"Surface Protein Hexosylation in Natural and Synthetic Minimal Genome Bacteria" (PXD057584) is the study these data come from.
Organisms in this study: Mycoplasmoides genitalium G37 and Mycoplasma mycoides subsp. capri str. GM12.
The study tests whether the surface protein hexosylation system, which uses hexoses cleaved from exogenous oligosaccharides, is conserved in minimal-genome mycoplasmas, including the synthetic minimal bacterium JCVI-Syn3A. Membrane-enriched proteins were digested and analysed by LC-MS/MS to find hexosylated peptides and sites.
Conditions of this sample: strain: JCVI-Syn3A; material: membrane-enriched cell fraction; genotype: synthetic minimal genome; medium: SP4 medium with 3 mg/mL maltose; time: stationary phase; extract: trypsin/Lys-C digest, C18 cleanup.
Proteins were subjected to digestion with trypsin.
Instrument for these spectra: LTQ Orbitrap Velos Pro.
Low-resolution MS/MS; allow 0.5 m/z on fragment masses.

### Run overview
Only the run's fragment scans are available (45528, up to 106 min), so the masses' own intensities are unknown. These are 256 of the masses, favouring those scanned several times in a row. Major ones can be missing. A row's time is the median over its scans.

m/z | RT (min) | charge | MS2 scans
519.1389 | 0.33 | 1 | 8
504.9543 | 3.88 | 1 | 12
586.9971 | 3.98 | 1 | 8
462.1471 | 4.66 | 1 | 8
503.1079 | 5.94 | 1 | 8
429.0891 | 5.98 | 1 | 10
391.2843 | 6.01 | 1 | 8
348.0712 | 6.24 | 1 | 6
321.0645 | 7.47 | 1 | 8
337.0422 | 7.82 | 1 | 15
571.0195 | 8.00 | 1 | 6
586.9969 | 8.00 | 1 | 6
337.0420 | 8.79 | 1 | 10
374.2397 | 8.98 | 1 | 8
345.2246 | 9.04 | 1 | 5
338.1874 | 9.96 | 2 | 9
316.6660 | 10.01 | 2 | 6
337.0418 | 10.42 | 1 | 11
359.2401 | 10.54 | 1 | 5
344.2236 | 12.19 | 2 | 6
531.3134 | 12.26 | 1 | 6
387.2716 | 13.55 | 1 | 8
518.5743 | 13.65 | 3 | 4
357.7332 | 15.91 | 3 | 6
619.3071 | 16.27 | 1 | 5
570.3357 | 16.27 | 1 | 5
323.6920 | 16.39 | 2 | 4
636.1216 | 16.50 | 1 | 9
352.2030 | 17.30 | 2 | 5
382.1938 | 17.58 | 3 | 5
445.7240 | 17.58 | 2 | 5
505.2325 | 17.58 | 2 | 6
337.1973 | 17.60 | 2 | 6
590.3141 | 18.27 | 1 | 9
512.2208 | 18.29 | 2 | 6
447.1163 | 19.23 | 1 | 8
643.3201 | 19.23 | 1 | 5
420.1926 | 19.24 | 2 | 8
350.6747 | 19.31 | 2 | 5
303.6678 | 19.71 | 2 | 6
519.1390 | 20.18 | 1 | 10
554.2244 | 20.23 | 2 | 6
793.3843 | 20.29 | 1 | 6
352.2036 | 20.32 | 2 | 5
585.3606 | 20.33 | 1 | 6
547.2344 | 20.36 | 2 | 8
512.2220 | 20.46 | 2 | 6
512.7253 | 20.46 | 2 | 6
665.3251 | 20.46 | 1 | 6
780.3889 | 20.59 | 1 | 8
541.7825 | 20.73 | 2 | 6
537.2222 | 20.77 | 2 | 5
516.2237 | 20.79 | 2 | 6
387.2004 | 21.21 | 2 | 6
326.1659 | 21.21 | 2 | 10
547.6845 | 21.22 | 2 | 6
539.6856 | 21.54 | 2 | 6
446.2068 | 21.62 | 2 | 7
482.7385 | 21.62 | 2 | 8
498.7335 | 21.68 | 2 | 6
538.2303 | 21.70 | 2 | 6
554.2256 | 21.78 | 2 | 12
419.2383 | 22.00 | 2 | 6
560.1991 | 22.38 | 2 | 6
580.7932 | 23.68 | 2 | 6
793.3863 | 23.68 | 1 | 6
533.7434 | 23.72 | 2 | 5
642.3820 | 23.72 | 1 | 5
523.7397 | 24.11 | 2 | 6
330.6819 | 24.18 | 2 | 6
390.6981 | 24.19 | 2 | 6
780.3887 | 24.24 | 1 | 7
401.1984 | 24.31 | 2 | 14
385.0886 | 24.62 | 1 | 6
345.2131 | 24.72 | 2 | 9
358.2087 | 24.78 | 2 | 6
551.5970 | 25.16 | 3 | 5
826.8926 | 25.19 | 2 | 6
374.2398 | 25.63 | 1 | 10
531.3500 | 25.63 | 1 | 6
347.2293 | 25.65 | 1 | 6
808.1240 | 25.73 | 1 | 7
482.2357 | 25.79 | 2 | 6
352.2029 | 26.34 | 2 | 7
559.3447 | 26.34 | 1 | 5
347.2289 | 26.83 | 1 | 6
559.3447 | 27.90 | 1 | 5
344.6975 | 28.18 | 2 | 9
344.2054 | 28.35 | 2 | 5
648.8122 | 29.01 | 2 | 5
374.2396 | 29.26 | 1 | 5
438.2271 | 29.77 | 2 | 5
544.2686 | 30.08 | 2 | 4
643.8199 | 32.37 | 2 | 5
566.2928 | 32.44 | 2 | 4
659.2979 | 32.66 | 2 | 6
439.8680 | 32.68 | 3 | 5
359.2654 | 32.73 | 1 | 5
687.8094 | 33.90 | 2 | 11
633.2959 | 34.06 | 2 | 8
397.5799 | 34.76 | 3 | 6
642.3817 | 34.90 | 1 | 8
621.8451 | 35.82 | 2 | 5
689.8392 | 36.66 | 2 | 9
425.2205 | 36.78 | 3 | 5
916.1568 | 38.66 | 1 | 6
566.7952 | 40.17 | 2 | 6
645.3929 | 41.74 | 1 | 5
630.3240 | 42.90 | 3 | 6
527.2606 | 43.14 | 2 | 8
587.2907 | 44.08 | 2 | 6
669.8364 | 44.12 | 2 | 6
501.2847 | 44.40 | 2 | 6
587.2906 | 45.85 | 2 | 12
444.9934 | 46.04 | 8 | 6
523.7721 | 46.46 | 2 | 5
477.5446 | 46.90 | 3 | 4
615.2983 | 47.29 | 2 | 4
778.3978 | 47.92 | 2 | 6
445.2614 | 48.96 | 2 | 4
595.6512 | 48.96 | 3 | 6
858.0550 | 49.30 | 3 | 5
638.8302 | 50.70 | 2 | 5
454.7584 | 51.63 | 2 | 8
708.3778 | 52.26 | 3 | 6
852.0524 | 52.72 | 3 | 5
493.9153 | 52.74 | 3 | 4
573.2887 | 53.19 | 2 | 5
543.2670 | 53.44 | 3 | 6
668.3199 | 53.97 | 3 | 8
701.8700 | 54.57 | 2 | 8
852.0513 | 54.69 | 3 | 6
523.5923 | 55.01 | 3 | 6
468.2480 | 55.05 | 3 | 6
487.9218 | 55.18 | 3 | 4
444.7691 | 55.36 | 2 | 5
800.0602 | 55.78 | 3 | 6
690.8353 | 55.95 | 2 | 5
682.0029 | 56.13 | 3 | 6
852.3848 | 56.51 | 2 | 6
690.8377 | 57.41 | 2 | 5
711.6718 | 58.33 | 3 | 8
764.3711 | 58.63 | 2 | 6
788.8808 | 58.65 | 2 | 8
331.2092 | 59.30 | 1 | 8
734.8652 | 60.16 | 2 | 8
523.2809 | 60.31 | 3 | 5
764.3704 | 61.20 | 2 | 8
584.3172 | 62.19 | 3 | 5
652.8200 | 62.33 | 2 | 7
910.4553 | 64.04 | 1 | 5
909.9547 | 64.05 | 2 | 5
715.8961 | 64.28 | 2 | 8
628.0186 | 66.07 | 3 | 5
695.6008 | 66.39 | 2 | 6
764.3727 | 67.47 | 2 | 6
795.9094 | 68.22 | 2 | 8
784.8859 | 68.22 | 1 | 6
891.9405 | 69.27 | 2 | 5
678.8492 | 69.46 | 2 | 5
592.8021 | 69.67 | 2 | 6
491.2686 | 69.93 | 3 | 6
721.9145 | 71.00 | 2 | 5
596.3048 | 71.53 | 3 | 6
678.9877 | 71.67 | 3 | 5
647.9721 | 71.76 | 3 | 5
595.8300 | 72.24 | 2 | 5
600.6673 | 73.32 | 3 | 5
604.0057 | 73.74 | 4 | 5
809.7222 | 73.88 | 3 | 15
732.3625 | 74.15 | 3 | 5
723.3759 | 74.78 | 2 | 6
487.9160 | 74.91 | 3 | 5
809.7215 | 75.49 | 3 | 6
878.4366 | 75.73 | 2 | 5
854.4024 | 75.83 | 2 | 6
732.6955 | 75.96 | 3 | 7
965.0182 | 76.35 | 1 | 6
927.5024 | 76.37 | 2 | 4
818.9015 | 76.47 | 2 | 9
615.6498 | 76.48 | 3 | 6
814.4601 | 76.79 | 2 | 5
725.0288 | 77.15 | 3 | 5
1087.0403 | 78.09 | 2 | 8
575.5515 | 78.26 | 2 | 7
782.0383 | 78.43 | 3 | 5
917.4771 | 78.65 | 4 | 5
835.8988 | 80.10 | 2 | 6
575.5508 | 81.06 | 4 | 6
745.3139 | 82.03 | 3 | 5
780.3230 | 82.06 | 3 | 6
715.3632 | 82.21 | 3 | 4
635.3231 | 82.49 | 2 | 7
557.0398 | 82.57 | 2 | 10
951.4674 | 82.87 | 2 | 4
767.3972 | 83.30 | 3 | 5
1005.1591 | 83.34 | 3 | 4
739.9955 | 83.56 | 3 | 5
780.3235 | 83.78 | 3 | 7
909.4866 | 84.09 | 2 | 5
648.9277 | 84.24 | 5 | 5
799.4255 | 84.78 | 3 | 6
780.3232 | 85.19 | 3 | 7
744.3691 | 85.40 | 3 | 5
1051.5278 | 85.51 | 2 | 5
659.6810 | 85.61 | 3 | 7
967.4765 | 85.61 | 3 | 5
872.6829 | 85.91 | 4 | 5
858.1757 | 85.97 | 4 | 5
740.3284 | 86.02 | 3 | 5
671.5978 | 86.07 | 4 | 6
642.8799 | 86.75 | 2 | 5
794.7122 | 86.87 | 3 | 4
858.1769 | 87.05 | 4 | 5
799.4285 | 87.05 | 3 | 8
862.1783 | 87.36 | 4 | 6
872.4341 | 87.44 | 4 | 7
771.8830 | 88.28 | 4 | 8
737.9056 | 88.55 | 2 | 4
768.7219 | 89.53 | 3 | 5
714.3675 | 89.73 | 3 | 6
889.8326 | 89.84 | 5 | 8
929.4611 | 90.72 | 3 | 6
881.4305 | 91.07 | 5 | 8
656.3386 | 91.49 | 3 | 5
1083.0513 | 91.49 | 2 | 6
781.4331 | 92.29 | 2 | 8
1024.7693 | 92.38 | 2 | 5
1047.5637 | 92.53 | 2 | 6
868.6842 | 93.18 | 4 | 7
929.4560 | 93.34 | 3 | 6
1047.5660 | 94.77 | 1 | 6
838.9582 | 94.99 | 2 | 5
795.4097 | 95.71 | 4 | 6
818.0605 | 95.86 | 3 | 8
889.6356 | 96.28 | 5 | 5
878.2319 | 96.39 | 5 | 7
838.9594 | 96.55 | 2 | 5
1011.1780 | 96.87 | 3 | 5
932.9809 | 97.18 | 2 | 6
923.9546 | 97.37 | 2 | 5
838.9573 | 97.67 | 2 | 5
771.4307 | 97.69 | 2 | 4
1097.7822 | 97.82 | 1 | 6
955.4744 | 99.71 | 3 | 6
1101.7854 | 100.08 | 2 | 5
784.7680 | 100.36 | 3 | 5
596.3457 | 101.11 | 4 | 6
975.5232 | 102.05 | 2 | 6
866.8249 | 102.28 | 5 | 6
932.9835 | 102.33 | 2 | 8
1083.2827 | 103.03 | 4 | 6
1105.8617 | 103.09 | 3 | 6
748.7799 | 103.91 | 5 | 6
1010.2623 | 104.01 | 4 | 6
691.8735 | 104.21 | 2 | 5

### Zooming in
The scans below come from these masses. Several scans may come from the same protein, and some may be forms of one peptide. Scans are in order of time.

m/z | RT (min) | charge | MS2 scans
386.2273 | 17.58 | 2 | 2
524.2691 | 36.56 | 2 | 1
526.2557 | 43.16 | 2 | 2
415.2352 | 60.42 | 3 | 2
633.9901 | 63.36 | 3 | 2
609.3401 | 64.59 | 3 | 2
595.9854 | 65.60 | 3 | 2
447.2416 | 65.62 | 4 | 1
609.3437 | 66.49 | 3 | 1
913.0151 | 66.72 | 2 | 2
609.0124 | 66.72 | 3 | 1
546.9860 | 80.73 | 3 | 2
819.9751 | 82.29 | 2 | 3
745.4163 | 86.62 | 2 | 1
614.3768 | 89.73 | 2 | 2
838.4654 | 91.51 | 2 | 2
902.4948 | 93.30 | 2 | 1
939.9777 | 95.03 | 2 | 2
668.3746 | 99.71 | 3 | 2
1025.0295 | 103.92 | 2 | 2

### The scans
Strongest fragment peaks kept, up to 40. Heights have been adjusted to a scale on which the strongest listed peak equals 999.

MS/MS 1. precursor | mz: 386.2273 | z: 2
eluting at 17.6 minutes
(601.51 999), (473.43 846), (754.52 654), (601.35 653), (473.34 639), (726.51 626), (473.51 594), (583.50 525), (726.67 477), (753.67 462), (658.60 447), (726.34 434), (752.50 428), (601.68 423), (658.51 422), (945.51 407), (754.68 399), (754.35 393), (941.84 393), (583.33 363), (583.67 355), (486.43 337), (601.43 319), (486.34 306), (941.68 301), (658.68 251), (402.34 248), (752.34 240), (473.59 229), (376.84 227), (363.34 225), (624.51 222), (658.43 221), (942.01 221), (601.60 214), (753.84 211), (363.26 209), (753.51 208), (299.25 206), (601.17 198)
Fragment ions: 402.34 y3 +QVR, 473.43 y4 +A, 601.51 y5 +Q, 658.60 y6 +G, 299.25 b3 +LGQ
Best candidate: LGQAQVR 0.75
Protein: Translation initiation factor IF-2 (infB, Q6MTQ0, Mycoplasma mycoides), if the peptide is right

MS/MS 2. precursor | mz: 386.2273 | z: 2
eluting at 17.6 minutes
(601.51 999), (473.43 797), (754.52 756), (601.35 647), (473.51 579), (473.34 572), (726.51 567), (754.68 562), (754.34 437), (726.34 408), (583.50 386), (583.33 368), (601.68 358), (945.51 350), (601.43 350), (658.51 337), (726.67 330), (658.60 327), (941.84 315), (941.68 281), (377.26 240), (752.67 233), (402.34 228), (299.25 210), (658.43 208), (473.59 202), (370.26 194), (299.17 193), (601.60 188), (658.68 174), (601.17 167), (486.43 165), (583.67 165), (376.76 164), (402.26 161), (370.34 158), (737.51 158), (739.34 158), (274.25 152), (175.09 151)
Fragment ions: 175.09 y1 +R, 274.25 y2 +V, 402.34 y3 +Q, 473.43 y4 +A, 601.51 y5 +Q, 658.51 y6 +G, 299.25 b3 +LGQ, 370.26 b4 +A, 377.26 prec-H2O++
Best candidate: LGQAQVR 0.90
Protein: Translation initiation factor IF-2 (infB, Q6MTQ0, Mycoplasma mycoides)

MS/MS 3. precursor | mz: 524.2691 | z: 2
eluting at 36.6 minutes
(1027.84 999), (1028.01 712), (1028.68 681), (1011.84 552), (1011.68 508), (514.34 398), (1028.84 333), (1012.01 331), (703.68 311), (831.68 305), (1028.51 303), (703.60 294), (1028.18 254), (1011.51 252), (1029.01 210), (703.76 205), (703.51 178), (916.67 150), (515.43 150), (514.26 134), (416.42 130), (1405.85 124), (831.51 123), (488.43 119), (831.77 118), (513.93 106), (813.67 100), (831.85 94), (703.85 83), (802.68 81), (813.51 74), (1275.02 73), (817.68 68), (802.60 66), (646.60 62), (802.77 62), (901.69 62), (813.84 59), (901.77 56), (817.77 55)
Fragment ions: 646.60 y6, 703.68 y7 +G, 831.68 y8 +Q, 416.42 y8++, 901.69 b9, 813.67 y8-H2O
Best candidate: DTQGSVEALK 0.65
Protein: Translation initiation factor IF-2 (infB, Q6MTQ0, Mycoplasma mycoides), if the peptide is right

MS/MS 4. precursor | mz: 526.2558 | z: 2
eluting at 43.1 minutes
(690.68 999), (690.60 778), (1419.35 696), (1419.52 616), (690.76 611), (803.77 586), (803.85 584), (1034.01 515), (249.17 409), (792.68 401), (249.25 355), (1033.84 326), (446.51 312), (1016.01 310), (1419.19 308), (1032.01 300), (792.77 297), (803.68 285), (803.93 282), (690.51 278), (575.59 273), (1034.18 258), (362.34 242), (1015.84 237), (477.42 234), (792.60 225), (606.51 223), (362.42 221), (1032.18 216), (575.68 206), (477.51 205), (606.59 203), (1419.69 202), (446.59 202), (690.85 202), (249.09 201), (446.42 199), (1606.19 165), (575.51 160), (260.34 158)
Fragment ions: 260.34 y2 +LK, 446.51 y4 +GE, 575.59 y5 +E, 690.68 y6 +D, 803.77 y7 +I, 249.17 b2 +[Gln->pyro-Glu]-QH, 362.34 b3 +I, 477.42 b4 +D, 606.51 b5 +E, 792.68 b7 +GE
Best candidate: [Gln->pyro-Glu]-QHIDEGELK 0.90
Protein: Translation initiation factor IF-2 (infB, Q6MTQ0, Mycoplasma mycoides)

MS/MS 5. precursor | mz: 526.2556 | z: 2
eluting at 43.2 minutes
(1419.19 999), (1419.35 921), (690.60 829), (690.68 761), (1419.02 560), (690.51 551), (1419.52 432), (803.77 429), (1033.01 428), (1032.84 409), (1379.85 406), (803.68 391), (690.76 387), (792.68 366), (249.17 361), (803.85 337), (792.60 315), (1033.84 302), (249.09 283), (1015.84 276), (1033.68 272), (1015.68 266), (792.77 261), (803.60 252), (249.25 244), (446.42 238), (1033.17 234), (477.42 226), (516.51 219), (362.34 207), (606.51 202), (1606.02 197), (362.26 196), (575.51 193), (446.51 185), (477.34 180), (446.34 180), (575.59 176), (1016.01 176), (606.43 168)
Same precursor as scan 4 and at about the same time. Recurring here: scan 4's b3, b4, b5, b7, y4, y5, y6 and y7.
Fragment ions: 446.42 y4, 575.51 y5 +E, 690.60 y6 +D, 803.77 y7 +I, 249.17 b2 +[Gln->pyro-Glu]-QH, 362.34 b3 +I, 477.42 b4 +D, 606.51 b5 +E, 792.68 b7 +GE
Best candidate: [Gln->pyro-Glu]-QHIDEGELK 0.90
Protein: Translation initiation factor IF-2 (infB, Q6MTQ0, Mycoplasma mycoides)

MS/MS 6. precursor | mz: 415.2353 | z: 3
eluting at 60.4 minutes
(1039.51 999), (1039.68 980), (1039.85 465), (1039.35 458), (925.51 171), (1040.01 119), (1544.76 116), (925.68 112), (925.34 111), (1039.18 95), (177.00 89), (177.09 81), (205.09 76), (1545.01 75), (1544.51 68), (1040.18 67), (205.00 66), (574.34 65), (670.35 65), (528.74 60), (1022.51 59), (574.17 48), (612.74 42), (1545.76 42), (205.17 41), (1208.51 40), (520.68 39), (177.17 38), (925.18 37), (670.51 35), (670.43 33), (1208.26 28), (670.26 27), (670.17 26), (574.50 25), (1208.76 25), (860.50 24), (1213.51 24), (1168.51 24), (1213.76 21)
Fragment ions: nothing assigned
Best candidate: no peptide assigned

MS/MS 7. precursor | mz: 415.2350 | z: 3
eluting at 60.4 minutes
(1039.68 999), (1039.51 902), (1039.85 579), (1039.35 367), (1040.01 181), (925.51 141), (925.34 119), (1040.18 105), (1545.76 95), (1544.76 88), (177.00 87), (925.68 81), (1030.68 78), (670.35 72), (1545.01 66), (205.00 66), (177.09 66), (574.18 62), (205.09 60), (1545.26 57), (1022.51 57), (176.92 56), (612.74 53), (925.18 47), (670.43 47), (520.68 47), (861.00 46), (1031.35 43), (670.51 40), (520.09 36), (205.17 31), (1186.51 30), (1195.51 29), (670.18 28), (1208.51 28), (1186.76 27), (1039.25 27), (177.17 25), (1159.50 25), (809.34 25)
Fragment ions: nothing assigned
Best candidate: unidentified

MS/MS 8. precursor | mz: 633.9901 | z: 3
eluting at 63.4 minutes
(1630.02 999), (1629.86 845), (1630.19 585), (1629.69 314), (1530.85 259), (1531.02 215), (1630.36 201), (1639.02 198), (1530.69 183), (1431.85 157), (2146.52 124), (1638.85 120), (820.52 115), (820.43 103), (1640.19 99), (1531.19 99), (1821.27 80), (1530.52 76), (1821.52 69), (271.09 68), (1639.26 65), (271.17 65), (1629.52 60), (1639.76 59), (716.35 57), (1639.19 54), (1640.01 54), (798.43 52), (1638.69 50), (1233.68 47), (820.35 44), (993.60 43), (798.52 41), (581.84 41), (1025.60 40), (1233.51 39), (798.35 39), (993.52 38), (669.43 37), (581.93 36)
Fragment ions: 1431.85 y12, 716.35 y12++, 1530.85 y13 +V, 1630.02 y14 +V, 271.09 b3 +NGV
Best candidate: NGVVVYDGEINSLQHQK 0.90
Protein: Translation initiation factor IF-2 (infB, Q6MTQ0, Mycoplasma mycoides)

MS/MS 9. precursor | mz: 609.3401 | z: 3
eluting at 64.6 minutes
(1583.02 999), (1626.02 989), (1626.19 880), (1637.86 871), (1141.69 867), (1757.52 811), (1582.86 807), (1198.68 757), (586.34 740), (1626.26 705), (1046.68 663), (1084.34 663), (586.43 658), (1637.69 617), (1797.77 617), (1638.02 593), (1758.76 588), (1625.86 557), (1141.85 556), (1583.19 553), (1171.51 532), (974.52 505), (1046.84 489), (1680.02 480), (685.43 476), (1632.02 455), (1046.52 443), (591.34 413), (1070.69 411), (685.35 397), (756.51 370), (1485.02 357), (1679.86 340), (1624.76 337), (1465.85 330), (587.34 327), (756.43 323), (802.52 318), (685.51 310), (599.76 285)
Fragment ions: nothing assigned
Best candidate: none found

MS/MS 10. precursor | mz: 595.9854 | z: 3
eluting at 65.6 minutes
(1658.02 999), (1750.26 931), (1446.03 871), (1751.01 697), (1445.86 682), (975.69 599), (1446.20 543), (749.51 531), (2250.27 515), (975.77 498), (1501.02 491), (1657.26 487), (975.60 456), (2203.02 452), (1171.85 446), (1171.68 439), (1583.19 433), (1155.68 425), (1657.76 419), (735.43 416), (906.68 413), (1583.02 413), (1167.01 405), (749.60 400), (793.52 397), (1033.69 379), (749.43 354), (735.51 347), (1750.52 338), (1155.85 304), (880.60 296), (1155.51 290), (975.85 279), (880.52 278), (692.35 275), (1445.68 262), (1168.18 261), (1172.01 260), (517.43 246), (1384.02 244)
Fragment ions: 749.51 y7, 880.60 y8 +M, 1501.02 y14, 1657.26 y15 +R, 793.52 b7, 906.68 b8 +I, 1446.03 b13, 1583.19 b14 +H, 692.35 y6 or b6
Best candidate: ERPPIVTIMGHVDHGK 0.99
Protein: Translation initiation factor IF-2 (infB, Q6MTQ0, Mycoplasma mycoides)

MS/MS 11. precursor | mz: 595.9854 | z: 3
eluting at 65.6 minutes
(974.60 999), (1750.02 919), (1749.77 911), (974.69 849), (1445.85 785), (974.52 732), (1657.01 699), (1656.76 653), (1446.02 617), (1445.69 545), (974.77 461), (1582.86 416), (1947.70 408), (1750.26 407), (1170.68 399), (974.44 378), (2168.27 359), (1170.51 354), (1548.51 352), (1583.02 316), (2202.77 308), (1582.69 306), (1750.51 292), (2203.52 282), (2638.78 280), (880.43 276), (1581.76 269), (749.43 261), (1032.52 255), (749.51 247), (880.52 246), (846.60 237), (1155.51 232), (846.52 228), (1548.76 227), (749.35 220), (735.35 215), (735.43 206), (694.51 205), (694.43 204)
Same precursor as scan 10 and at about the same time. The peaks in common include that scan's b13, b14, y7, y8 and y15.
Fragment ions: 749.43 y7, 880.43 y8 +M, 1657.01 y15, 1445.85 b13, 1582.86 b14 +H
Best candidate: ERPPIVTIMGHVDHGK 0.90
Protein: Translation initiation factor IF-2 (infB, Q6MTQ0, Mycoplasma mycoides)

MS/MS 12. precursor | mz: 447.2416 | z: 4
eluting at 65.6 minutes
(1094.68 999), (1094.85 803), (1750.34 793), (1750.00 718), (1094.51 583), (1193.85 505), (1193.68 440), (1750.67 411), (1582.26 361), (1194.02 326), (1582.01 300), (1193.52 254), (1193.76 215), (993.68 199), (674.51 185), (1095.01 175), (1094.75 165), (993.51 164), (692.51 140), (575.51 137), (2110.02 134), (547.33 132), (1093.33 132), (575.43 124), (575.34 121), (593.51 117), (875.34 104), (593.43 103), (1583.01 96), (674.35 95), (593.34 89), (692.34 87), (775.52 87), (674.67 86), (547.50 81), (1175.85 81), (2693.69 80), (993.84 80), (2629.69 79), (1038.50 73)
Fragment ions: 993.68 y9, 1193.85 y11 +VT, 593.51 b5, 575.51 b5-H2O, 775.52 b7-H2O, 674.35 y6-H2O or b6-H2O, 692.34 y6 or b6, 1094.51 y10 or b10
Best candidate: ERPPIVTIMGHVDHGK 0.90
Protein: Translation initiation factor IF-2 (infB, Q6MTQ0, Mycoplasma mycoides)

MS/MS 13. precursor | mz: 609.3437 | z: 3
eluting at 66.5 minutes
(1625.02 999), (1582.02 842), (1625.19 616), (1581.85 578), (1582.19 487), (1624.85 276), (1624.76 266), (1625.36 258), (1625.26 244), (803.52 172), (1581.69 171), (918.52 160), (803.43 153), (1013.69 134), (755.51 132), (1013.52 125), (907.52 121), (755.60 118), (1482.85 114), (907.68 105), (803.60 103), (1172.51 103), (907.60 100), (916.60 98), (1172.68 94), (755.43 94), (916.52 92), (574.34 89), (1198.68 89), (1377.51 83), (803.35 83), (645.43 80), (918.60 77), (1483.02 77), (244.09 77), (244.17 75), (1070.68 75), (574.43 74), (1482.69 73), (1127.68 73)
Fragment ions: nothing assigned
Best candidate: no reliable match

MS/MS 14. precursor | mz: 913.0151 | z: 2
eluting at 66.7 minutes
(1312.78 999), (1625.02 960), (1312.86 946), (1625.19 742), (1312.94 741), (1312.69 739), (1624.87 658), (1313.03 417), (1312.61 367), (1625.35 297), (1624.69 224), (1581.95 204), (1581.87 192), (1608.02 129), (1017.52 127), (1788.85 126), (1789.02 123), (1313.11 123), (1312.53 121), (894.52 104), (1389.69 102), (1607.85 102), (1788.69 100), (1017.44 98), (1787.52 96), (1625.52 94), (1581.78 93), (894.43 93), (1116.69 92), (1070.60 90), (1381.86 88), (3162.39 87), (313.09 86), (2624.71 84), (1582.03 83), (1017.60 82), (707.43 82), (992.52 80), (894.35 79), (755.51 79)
Fragment ions: 755.51 y7, 1017.52 y9 +VY, 1116.69 y10 +V, 1312.78 y12 +PV, 1625.02 y15 +PSK, 1070.60 b10, 1581.95 b15, 1608.02 y15-NH3
Best candidate: AEPSKPVVVYGLNQVPK 0.90
Protein: Translation initiation factor IF-2 (infB, Q6MTQ0, Mycoplasma mycoides)

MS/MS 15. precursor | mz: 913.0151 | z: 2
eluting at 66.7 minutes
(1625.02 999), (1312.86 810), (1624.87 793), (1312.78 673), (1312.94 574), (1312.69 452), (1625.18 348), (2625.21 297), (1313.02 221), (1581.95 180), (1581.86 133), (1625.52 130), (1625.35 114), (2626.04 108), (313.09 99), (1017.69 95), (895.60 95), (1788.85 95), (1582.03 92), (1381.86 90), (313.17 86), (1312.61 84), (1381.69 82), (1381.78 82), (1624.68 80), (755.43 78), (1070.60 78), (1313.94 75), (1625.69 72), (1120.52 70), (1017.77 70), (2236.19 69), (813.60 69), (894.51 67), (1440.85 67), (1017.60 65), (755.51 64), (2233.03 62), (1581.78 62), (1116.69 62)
The same precursor as scan 14 and at about the same time. The peaks in common include that scan's b10, b15, y7, y9, y10, y12 and y15.
Fragment ions: 755.43 y7, 1017.69 y9 +VY, 1116.69 y10 +V, 1312.86 y12 +PV, 1440.85 y13 +K, 1625.02 y15 +PS, 1070.60 b10, 1581.95 b15
Best candidate: AEPSKPVVVYGLNQVPK 0.90
Protein: Translation initiation factor IF-2 (infB, Q6MTQ0, Mycoplasma mycoides)

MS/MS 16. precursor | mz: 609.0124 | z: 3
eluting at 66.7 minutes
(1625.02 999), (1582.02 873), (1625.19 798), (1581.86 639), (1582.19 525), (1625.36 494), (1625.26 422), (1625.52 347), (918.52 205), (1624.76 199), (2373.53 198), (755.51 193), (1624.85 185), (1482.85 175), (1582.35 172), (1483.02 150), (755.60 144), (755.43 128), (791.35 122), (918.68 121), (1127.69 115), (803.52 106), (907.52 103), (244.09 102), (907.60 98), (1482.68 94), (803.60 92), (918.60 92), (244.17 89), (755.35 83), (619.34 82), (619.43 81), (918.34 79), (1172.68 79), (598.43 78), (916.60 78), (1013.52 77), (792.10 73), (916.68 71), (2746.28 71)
The same neutral mass as scan 14, in a different charge state and at about the same time. Shared peaks include that scan's b15, y7 and y15.
Fragment ions: 244.09 y2 +PK, 755.51 y7, 918.52 y8 +Y, 1625.02 y15, 907.52 b9, 1127.69 b11 +YG, 1482.85 b14 +LNQ, 1582.02 b15 +V, 791.35 b15++
Best candidate: AEPSKPVVVYGLNQVPK 0.90
Protein: Translation initiation factor IF-2 (infB, Q6MTQ0, Mycoplasma mycoides)

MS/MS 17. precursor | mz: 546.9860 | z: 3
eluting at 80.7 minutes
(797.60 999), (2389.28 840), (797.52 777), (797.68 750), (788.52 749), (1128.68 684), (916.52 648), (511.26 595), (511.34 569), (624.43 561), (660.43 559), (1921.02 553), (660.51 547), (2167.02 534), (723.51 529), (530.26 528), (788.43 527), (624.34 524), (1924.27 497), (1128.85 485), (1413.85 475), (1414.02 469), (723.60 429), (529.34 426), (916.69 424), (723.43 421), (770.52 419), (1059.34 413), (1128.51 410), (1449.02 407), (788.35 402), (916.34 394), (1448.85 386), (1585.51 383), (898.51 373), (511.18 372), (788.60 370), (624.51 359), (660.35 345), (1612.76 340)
Fragment ions: 660.43 y6, 788.52 y7 +Q, 916.52 y8 +Q, 1128.68 y10 +LV, 511.26 b6, 624.43 b7 +L, 723.51 b8 +V
Best candidate: GPVASVLVQQGTLEIK 0.90
Protein: Translation initiation factor IF-2 (infB, Q6MTQ0, Mycoplasma mycoides)

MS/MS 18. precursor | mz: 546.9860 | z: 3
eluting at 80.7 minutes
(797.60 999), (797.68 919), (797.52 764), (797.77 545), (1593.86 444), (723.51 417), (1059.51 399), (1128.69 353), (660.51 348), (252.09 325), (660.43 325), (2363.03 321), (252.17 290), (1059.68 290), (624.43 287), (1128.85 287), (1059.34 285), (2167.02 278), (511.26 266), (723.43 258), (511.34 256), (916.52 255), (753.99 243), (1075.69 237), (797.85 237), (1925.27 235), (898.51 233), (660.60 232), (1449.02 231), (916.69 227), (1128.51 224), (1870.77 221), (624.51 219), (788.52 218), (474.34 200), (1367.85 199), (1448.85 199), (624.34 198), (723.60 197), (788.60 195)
Same precursor as scan 17 and at about the same time. Shared peaks include scan 17's b6, b7, b8, y6, y7, y8 and y10.
Fragment ions: 252.09 y4++, 660.51 y6 +GT, 788.52 y7 +Q, 916.52 y8 +Q, 1128.69 y10 +LV, 511.26 b6, 624.43 b7 +L, 723.51 b8 +V, 898.51 y8-H2O, 1367.85 y13-H2O
Best candidate: GPVASVLVQQGTLEIK 0.90
Protein: Translation initiation factor IF-2 (infB, Q6MTQ0, Mycoplasma mycoides)

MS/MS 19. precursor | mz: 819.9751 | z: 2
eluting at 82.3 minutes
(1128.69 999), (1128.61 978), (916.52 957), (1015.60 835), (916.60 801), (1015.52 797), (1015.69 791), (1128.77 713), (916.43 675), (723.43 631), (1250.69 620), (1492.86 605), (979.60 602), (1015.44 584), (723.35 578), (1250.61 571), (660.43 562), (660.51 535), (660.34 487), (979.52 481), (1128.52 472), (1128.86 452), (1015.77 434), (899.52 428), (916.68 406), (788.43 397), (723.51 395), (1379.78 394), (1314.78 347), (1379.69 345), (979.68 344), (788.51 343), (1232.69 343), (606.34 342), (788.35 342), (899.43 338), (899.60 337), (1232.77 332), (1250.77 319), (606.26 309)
The same neutral mass as scan 17, at another charge, but 2 min later. Recurring here: that scan's b8, y6, y7, y8 and y10.
Fragment ions: 660.43 y6, 788.43 y7 +Q, 916.52 y8 +Q, 1015.60 y9 +V, 1128.69 y10 +L, 1314.78 y12 +SV, 723.43 b8, 979.60 b10 +QQ, 1250.69 b13 +GTL, 1379.78 b14 +E, 1492.86 b15 +I, 606.34 b7-H2O
Best candidate: GPVASVLVQQGTLEIK 0.99
Protein: Translation initiation factor IF-2 (infB, Q6MTQ0, Mycoplasma mycoides)

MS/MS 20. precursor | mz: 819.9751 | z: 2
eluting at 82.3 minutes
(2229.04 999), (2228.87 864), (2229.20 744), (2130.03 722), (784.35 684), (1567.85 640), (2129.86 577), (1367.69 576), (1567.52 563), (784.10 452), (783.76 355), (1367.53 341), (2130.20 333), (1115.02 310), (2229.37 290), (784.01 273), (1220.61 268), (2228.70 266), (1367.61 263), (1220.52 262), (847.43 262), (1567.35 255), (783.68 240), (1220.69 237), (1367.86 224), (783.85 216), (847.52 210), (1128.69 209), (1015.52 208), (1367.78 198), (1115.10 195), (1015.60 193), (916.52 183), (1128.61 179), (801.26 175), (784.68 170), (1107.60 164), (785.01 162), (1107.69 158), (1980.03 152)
Same precursor as scan 19 and at about the same time. Shared peaks include scan 19's y8, y9 and y10.
Fragment ions: 916.52 y8, 1015.52 y9 +V, 1128.69 y10 +L, 1367.86 y13-H2O
Best candidate: GPVASVLVQQGTLEIK 0.60
Protein: Translation initiation factor IF-2 (infB, Q6MTQ0, Mycoplasma mycoides), if the peptide is right

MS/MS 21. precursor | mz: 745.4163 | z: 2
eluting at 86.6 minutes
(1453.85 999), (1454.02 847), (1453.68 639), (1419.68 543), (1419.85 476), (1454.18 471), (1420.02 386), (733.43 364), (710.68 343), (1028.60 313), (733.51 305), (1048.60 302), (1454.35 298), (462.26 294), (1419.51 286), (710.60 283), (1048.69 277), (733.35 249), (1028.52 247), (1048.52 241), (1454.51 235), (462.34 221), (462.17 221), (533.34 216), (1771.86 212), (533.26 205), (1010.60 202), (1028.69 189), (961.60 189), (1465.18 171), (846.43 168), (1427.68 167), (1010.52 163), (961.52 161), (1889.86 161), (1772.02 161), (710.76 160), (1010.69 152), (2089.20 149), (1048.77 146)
Fragment ions: 462.26 y4, 533.34 y5 +A, 733.43 y7 +SL, 846.43 y8 +I, 961.60 y9 +D, 1048.60 y10 +S, 1028.60 b11, 1010.60 b11-H2O
Best candidate: GAISLSDISLASTVR 0.90
Protein: Translation initiation factor IF-2 (infB, Q6MTQ0, Mycoplasma mycoides)

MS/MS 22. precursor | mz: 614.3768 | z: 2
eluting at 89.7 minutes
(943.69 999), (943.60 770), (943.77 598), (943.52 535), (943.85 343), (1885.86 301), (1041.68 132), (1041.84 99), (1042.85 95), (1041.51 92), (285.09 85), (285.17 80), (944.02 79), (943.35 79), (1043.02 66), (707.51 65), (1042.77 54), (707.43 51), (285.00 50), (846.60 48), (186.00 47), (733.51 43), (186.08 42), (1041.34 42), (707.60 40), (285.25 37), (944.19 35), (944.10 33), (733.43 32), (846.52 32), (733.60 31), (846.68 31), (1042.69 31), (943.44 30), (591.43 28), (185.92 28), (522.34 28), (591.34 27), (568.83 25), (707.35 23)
Fragment ions: 733.51 y6, 846.60 y7 +I, 943.69 y8 +P, 186.00 b2 +AN, 285.09 b3 +V, 707.51 b7, 591.43 b6-NH3
Best candidate: ANVPIIVFINK 0.99
Protein: Translation initiation factor IF-2 (infB, Q6MTQ0, Mycoplasma mycoides)

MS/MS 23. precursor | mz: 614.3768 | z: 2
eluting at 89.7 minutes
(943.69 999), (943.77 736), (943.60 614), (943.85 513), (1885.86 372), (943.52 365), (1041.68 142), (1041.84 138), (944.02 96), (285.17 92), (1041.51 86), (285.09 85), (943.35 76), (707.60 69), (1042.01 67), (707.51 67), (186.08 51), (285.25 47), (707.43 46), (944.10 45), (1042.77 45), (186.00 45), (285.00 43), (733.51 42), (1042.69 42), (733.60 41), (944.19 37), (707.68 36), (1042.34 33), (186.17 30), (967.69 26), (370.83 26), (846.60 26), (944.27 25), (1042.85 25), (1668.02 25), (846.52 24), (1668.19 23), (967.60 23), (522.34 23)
The same precursor as scan 22 and at about the same time. Shared peaks include that scan's b2, b3, b7, y6, y7 and y8.
Fragment ions: 733.51 y6, 846.60 y7 +I, 943.69 y8 +P, 186.08 b2 +AN, 285.17 b3 +V, 707.60 b7, 967.69 b9 +FI
Best candidate: ANVPIIVFINK 0.85
Protein: Translation initiation factor IF-2 (infB, Q6MTQ0, Mycoplasma mycoides)

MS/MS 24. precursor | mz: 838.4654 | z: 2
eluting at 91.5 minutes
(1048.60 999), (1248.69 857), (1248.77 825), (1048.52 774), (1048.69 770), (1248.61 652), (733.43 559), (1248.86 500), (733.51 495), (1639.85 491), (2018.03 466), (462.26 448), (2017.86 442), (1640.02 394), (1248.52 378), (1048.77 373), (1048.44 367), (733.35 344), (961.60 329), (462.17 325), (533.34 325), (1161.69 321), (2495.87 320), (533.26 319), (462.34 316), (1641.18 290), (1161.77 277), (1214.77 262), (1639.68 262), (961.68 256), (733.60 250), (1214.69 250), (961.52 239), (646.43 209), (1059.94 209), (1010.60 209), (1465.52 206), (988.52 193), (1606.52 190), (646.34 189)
Against scan 21, the neutral mass is about 186.10 Da heavier. Shared peaks include that scan's y4, y5, y7, y9 and y10. Shifted by that mass: scan 21's b11 to 1214.77 (b13 here).
Fragment ions: 462.26 y4, 533.34 y5 +A, 646.43 y6 +L, 733.43 y7 +S, 961.60 y9 +DI, 1048.60 y10 +S, 1161.69 y11 +L, 1248.69 y12 +S, 1214.77 b13
Best candidate: SVGAISLSDISLASTVR 0.99
Protein: Translation initiation factor IF-2 (infB, Q6MTQ0, Mycoplasma mycoides)

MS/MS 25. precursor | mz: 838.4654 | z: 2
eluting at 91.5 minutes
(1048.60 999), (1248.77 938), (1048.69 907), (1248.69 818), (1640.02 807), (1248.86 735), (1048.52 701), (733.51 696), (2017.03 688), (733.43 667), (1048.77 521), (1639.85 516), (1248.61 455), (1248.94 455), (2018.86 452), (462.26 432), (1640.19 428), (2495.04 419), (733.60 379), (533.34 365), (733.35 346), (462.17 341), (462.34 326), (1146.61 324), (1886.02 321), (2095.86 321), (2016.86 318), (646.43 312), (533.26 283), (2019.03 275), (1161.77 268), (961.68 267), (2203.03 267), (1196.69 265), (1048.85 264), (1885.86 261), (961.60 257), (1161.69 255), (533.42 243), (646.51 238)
The same precursor as scan 24 and at about the same time. Shared peaks include that scan's y4, y5, y6, y7, y9, y10, y11 and y12.
Fragment ions: 462.26 y4, 533.34 y5 +A, 646.43 y6 +L, 733.51 y7 +S, 961.68 y9 +DI, 1048.60 y10 +S, 1161.77 y11 +L, 1248.77 y12 +S, 1196.69 b13-H2O
Best candidate: SVGAISLSDISLASTVR 0.99
Protein: Translation initiation factor IF-2 (infB, Q6MTQ0, Mycoplasma mycoides)

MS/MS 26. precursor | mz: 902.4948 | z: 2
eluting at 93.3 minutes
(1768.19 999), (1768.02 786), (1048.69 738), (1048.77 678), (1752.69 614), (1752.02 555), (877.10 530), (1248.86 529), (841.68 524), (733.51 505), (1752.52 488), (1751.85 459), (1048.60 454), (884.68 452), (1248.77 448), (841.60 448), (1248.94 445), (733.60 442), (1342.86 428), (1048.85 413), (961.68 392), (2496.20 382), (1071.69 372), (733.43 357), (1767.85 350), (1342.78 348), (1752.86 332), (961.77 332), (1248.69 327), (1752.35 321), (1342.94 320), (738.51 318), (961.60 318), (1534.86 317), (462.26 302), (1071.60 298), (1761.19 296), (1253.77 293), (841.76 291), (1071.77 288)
Fragment ions: 462.26 y4, 733.51 y7 +SLA, 961.68 y9 +DI, 1048.69 y10 +S, 1248.86 y12 +SL, 1071.69 b11, 1342.86 b14 +SLA, 738.51 b8-H2O, 1253.77 b13-H2O
Best candidate: [Carbamidomethyl]-ASVGAISLSDISLASTVR 0.35
Protein: Translation initiation factor IF-2 (infB, Q6MTQ0, Mycoplasma mycoides), if the peptide is right

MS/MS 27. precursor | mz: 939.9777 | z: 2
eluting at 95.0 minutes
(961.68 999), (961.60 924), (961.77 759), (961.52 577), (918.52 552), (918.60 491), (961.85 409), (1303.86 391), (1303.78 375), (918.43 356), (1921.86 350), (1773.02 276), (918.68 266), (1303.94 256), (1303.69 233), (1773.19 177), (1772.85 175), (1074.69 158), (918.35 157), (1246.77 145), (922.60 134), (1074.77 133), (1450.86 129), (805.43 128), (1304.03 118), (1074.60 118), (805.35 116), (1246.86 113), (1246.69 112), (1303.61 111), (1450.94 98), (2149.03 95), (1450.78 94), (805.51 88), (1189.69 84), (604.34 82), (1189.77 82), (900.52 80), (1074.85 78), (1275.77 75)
Fragment ions: 604.34 y6, 961.68 y9 +PFI, 1074.69 y10 +I, 1189.69 y11 +D, 1246.77 y12 +G, 1303.86 y13 +G, 1450.86 y14 +F, 805.43 b8, 918.52 b9 +I, 1275.77 b12 +PFI, 900.52 b9-H2O
Best candidate: VAEEFGGDIPFIEGSAIK 0.90
Protein: Translation initiation factor IF-2 (infB, Q6MTQ0, Mycoplasma mycoides)

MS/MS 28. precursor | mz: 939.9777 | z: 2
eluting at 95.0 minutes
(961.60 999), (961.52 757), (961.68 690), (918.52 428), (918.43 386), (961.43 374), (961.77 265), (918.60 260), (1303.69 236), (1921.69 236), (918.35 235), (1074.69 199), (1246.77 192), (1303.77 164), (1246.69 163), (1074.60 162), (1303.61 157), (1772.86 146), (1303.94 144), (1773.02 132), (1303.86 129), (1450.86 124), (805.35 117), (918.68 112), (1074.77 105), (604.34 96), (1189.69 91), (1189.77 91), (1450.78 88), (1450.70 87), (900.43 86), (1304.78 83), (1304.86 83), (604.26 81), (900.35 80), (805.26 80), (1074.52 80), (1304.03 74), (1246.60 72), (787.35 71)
The same precursor as scan 27 and at about the same time. Recurring here: that scan's b9, y6, y9, y10, y11, y12, y13 and y14.
Fragment ions: 604.34 y6, 961.60 y9 +PFI, 1074.69 y10 +I, 1189.69 y11 +D, 1246.77 y12 +G, 1303.69 y13 +G, 1450.86 y14 +F, 805.35 b8, 918.52 b9 +I, 787.35 b8-H2O, 900.43 b9-H2O
Best candidate: VAEEFGGDIPFIEGSAIK 0.90
Protein: Translation initiation factor IF-2 (infB, Q6MTQ0, Mycoplasma mycoides)

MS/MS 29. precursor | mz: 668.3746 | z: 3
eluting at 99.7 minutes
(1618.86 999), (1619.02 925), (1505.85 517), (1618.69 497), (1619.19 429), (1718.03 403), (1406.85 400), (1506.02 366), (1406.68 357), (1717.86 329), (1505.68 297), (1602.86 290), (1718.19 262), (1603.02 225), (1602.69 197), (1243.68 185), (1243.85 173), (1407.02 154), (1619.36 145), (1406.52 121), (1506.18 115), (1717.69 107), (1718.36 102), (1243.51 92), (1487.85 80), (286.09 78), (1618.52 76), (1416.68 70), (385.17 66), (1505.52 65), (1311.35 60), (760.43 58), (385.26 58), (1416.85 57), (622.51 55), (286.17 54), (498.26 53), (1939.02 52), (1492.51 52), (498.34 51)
Fragment ions: 1243.68 y11, 622.51 y11++, 1406.85 y12 +Y, 1505.85 y13 +V, 1618.86 y14 +I, 1718.03 y15 +V, 286.09 b3 +DGL, 385.17 b4 +V, 498.26 b5 +I, 760.43 b7 +VY, 1487.85 y13-H2O
Best candidate: DGLVIVYGFNVRPDAIVR 0.90
Protein: Translation initiation factor IF-2 (infB, Q6MTQ0, Mycoplasma mycoides)

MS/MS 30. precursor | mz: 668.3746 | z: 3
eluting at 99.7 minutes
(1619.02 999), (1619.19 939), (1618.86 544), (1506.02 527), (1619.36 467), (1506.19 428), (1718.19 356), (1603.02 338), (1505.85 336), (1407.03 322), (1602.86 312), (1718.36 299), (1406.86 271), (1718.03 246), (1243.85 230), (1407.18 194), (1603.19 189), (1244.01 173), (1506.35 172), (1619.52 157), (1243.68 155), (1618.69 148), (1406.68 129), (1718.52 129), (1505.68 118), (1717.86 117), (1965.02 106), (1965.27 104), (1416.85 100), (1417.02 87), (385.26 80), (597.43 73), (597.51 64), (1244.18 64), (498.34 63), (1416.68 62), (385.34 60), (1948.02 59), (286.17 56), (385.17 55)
Same precursor as scan 29 and at about the same time. Recurring here: that scan's b3, b4, b5, y11, y12, y13, y14 and y15.
Fragment ions: 1243.85 y11, 1407.03 y12 +Y, 1506.02 y13 +V, 1619.02 y14 +I, 1718.19 y15 +V, 286.17 b3 +DGL, 385.26 b4 +V, 498.34 b5 +I, 597.43 b6 +V
Best candidate: DGLVIVYGFNVRPDAIVR 0.90
Protein: Translation initiation factor IF-2 (infB, Q6MTQ0, Mycoplasma mycoides)

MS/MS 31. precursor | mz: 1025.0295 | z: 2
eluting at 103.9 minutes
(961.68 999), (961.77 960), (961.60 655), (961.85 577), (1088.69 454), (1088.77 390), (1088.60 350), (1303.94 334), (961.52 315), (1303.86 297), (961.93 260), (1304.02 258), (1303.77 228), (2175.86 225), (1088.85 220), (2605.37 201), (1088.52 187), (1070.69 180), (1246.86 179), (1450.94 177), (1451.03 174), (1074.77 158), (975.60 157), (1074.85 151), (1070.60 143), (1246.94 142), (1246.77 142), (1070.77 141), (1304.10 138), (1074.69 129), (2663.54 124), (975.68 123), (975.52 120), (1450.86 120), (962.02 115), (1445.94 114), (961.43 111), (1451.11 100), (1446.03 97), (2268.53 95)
Relative to scan 27, the neutral mass is about 170.10 Da heavier. Recurring here: that scan's y9, y10, y12, y13 and y14. Moved by the same mass: that scan's b8 to 975.60 (b10 here), b9 to 1088.69 (b11 here), b12 to 1445.94 (b14 here).
Fragment ions: 961.68 y9, 1074.77 y10 +I, 1246.86 y12 +GD, 1303.94 y13 +G, 1450.94 y14 +F, 975.60 b10, 1088.69 b11 +I, 1445.94 b14 +PFI, 1070.69 b11-H2O
Best candidate: GLVAEEFGGDIPFIEGSAIK 0.90
Protein: Translation initiation factor IF-2 (infB, Q6MTQ0, Mycoplasma mycoides)

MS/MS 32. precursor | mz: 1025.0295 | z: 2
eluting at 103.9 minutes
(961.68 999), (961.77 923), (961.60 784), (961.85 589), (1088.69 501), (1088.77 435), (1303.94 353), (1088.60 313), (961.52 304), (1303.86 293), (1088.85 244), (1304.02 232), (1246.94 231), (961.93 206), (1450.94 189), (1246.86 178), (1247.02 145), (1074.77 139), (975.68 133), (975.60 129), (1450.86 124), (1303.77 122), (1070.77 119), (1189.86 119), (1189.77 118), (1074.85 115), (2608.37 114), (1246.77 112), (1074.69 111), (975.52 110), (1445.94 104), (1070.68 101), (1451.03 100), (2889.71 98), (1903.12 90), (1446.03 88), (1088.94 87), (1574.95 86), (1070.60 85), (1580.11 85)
Same precursor as scan 31 and at about the same time. Recurring here: scan 31's b10, b11, b14, y9, y10, y12, y13 and y14.
Fragment ions: 961.68 y9, 1074.77 y10 +I, 1189.86 y11 +D, 1246.94 y12 +G, 1303.94 y13 +G, 1450.94 y14 +F, 1580.11 y15 +E, 975.68 b10, 1088.69 b11 +I, 1445.94 b14 +PFI, 1574.95 b15 +E, 1903.12 b19, 1070.77 b11-H2O
Best candidate: GLVAEEFGGDIPFIEGSAIK 0.90
Protein: Translation initiation factor IF-2 (infB, Q6MTQ0, Mycoplasma mycoides)

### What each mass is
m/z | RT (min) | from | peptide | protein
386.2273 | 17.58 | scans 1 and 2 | LGQAQVR | infB
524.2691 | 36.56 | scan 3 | DTQGSVEALK (uncertain) | infB, if the peptide is right
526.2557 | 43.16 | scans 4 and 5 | [Gln->pyro-Glu]-QHIDEGELK | infB
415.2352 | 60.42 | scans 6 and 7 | unlabelled | -
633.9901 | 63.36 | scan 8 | NGVVVYDGEINSLQHQK | infB
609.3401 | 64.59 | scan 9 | unlabelled | -
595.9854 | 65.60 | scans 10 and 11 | ERPPIVTIMGHVDHGK | infB
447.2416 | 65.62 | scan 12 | ERPPIVTIMGHVDHGK | infB
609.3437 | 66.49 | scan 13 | unlabelled | -
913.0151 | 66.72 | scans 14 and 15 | AEPSKPVVVYGLNQVPK | infB
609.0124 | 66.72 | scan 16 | AEPSKPVVVYGLNQVPK | infB
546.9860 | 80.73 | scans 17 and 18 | GPVASVLVQQGTLEIK | infB
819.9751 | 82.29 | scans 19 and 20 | GPVASVLVQQGTLEIK | infB
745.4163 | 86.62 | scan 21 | GAISLSDISLASTVR | infB
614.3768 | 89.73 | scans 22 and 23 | ANVPIIVFINK | infB
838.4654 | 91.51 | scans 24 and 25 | SVGAISLSDISLASTVR | infB
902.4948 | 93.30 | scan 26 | [Carbamidomethyl]-ASVGAISLSDISLASTVR (only a guess) | infB, if the peptide is right
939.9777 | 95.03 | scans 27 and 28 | VAEEFGGDIPFIEGSAIK | infB
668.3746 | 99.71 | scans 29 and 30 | DGLVIVYGFNVRPDAIVR | infB
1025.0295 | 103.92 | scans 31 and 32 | GLVAEEFGGDIPFIEGSAIK | infB

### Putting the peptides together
- Scans 2, 4, 5, 8, 10, 11, 12, 14, 15, 16, 17, 18, 19, 21, 22, 23, 24, 25, 27, 28, 29, 30, 31 and 32: 12 peptides of Translation initiation factor IF-2 (infB, Q6MTQ0, Mycoplasma mycoides). These scans cover residues 119-134, 220-230, 249-268, 310-325, 351-367, 410-418, 455-489, 529-535 and 567-583 of its 620 residues. Scans 1, 3, 20 and 26 may belong here too.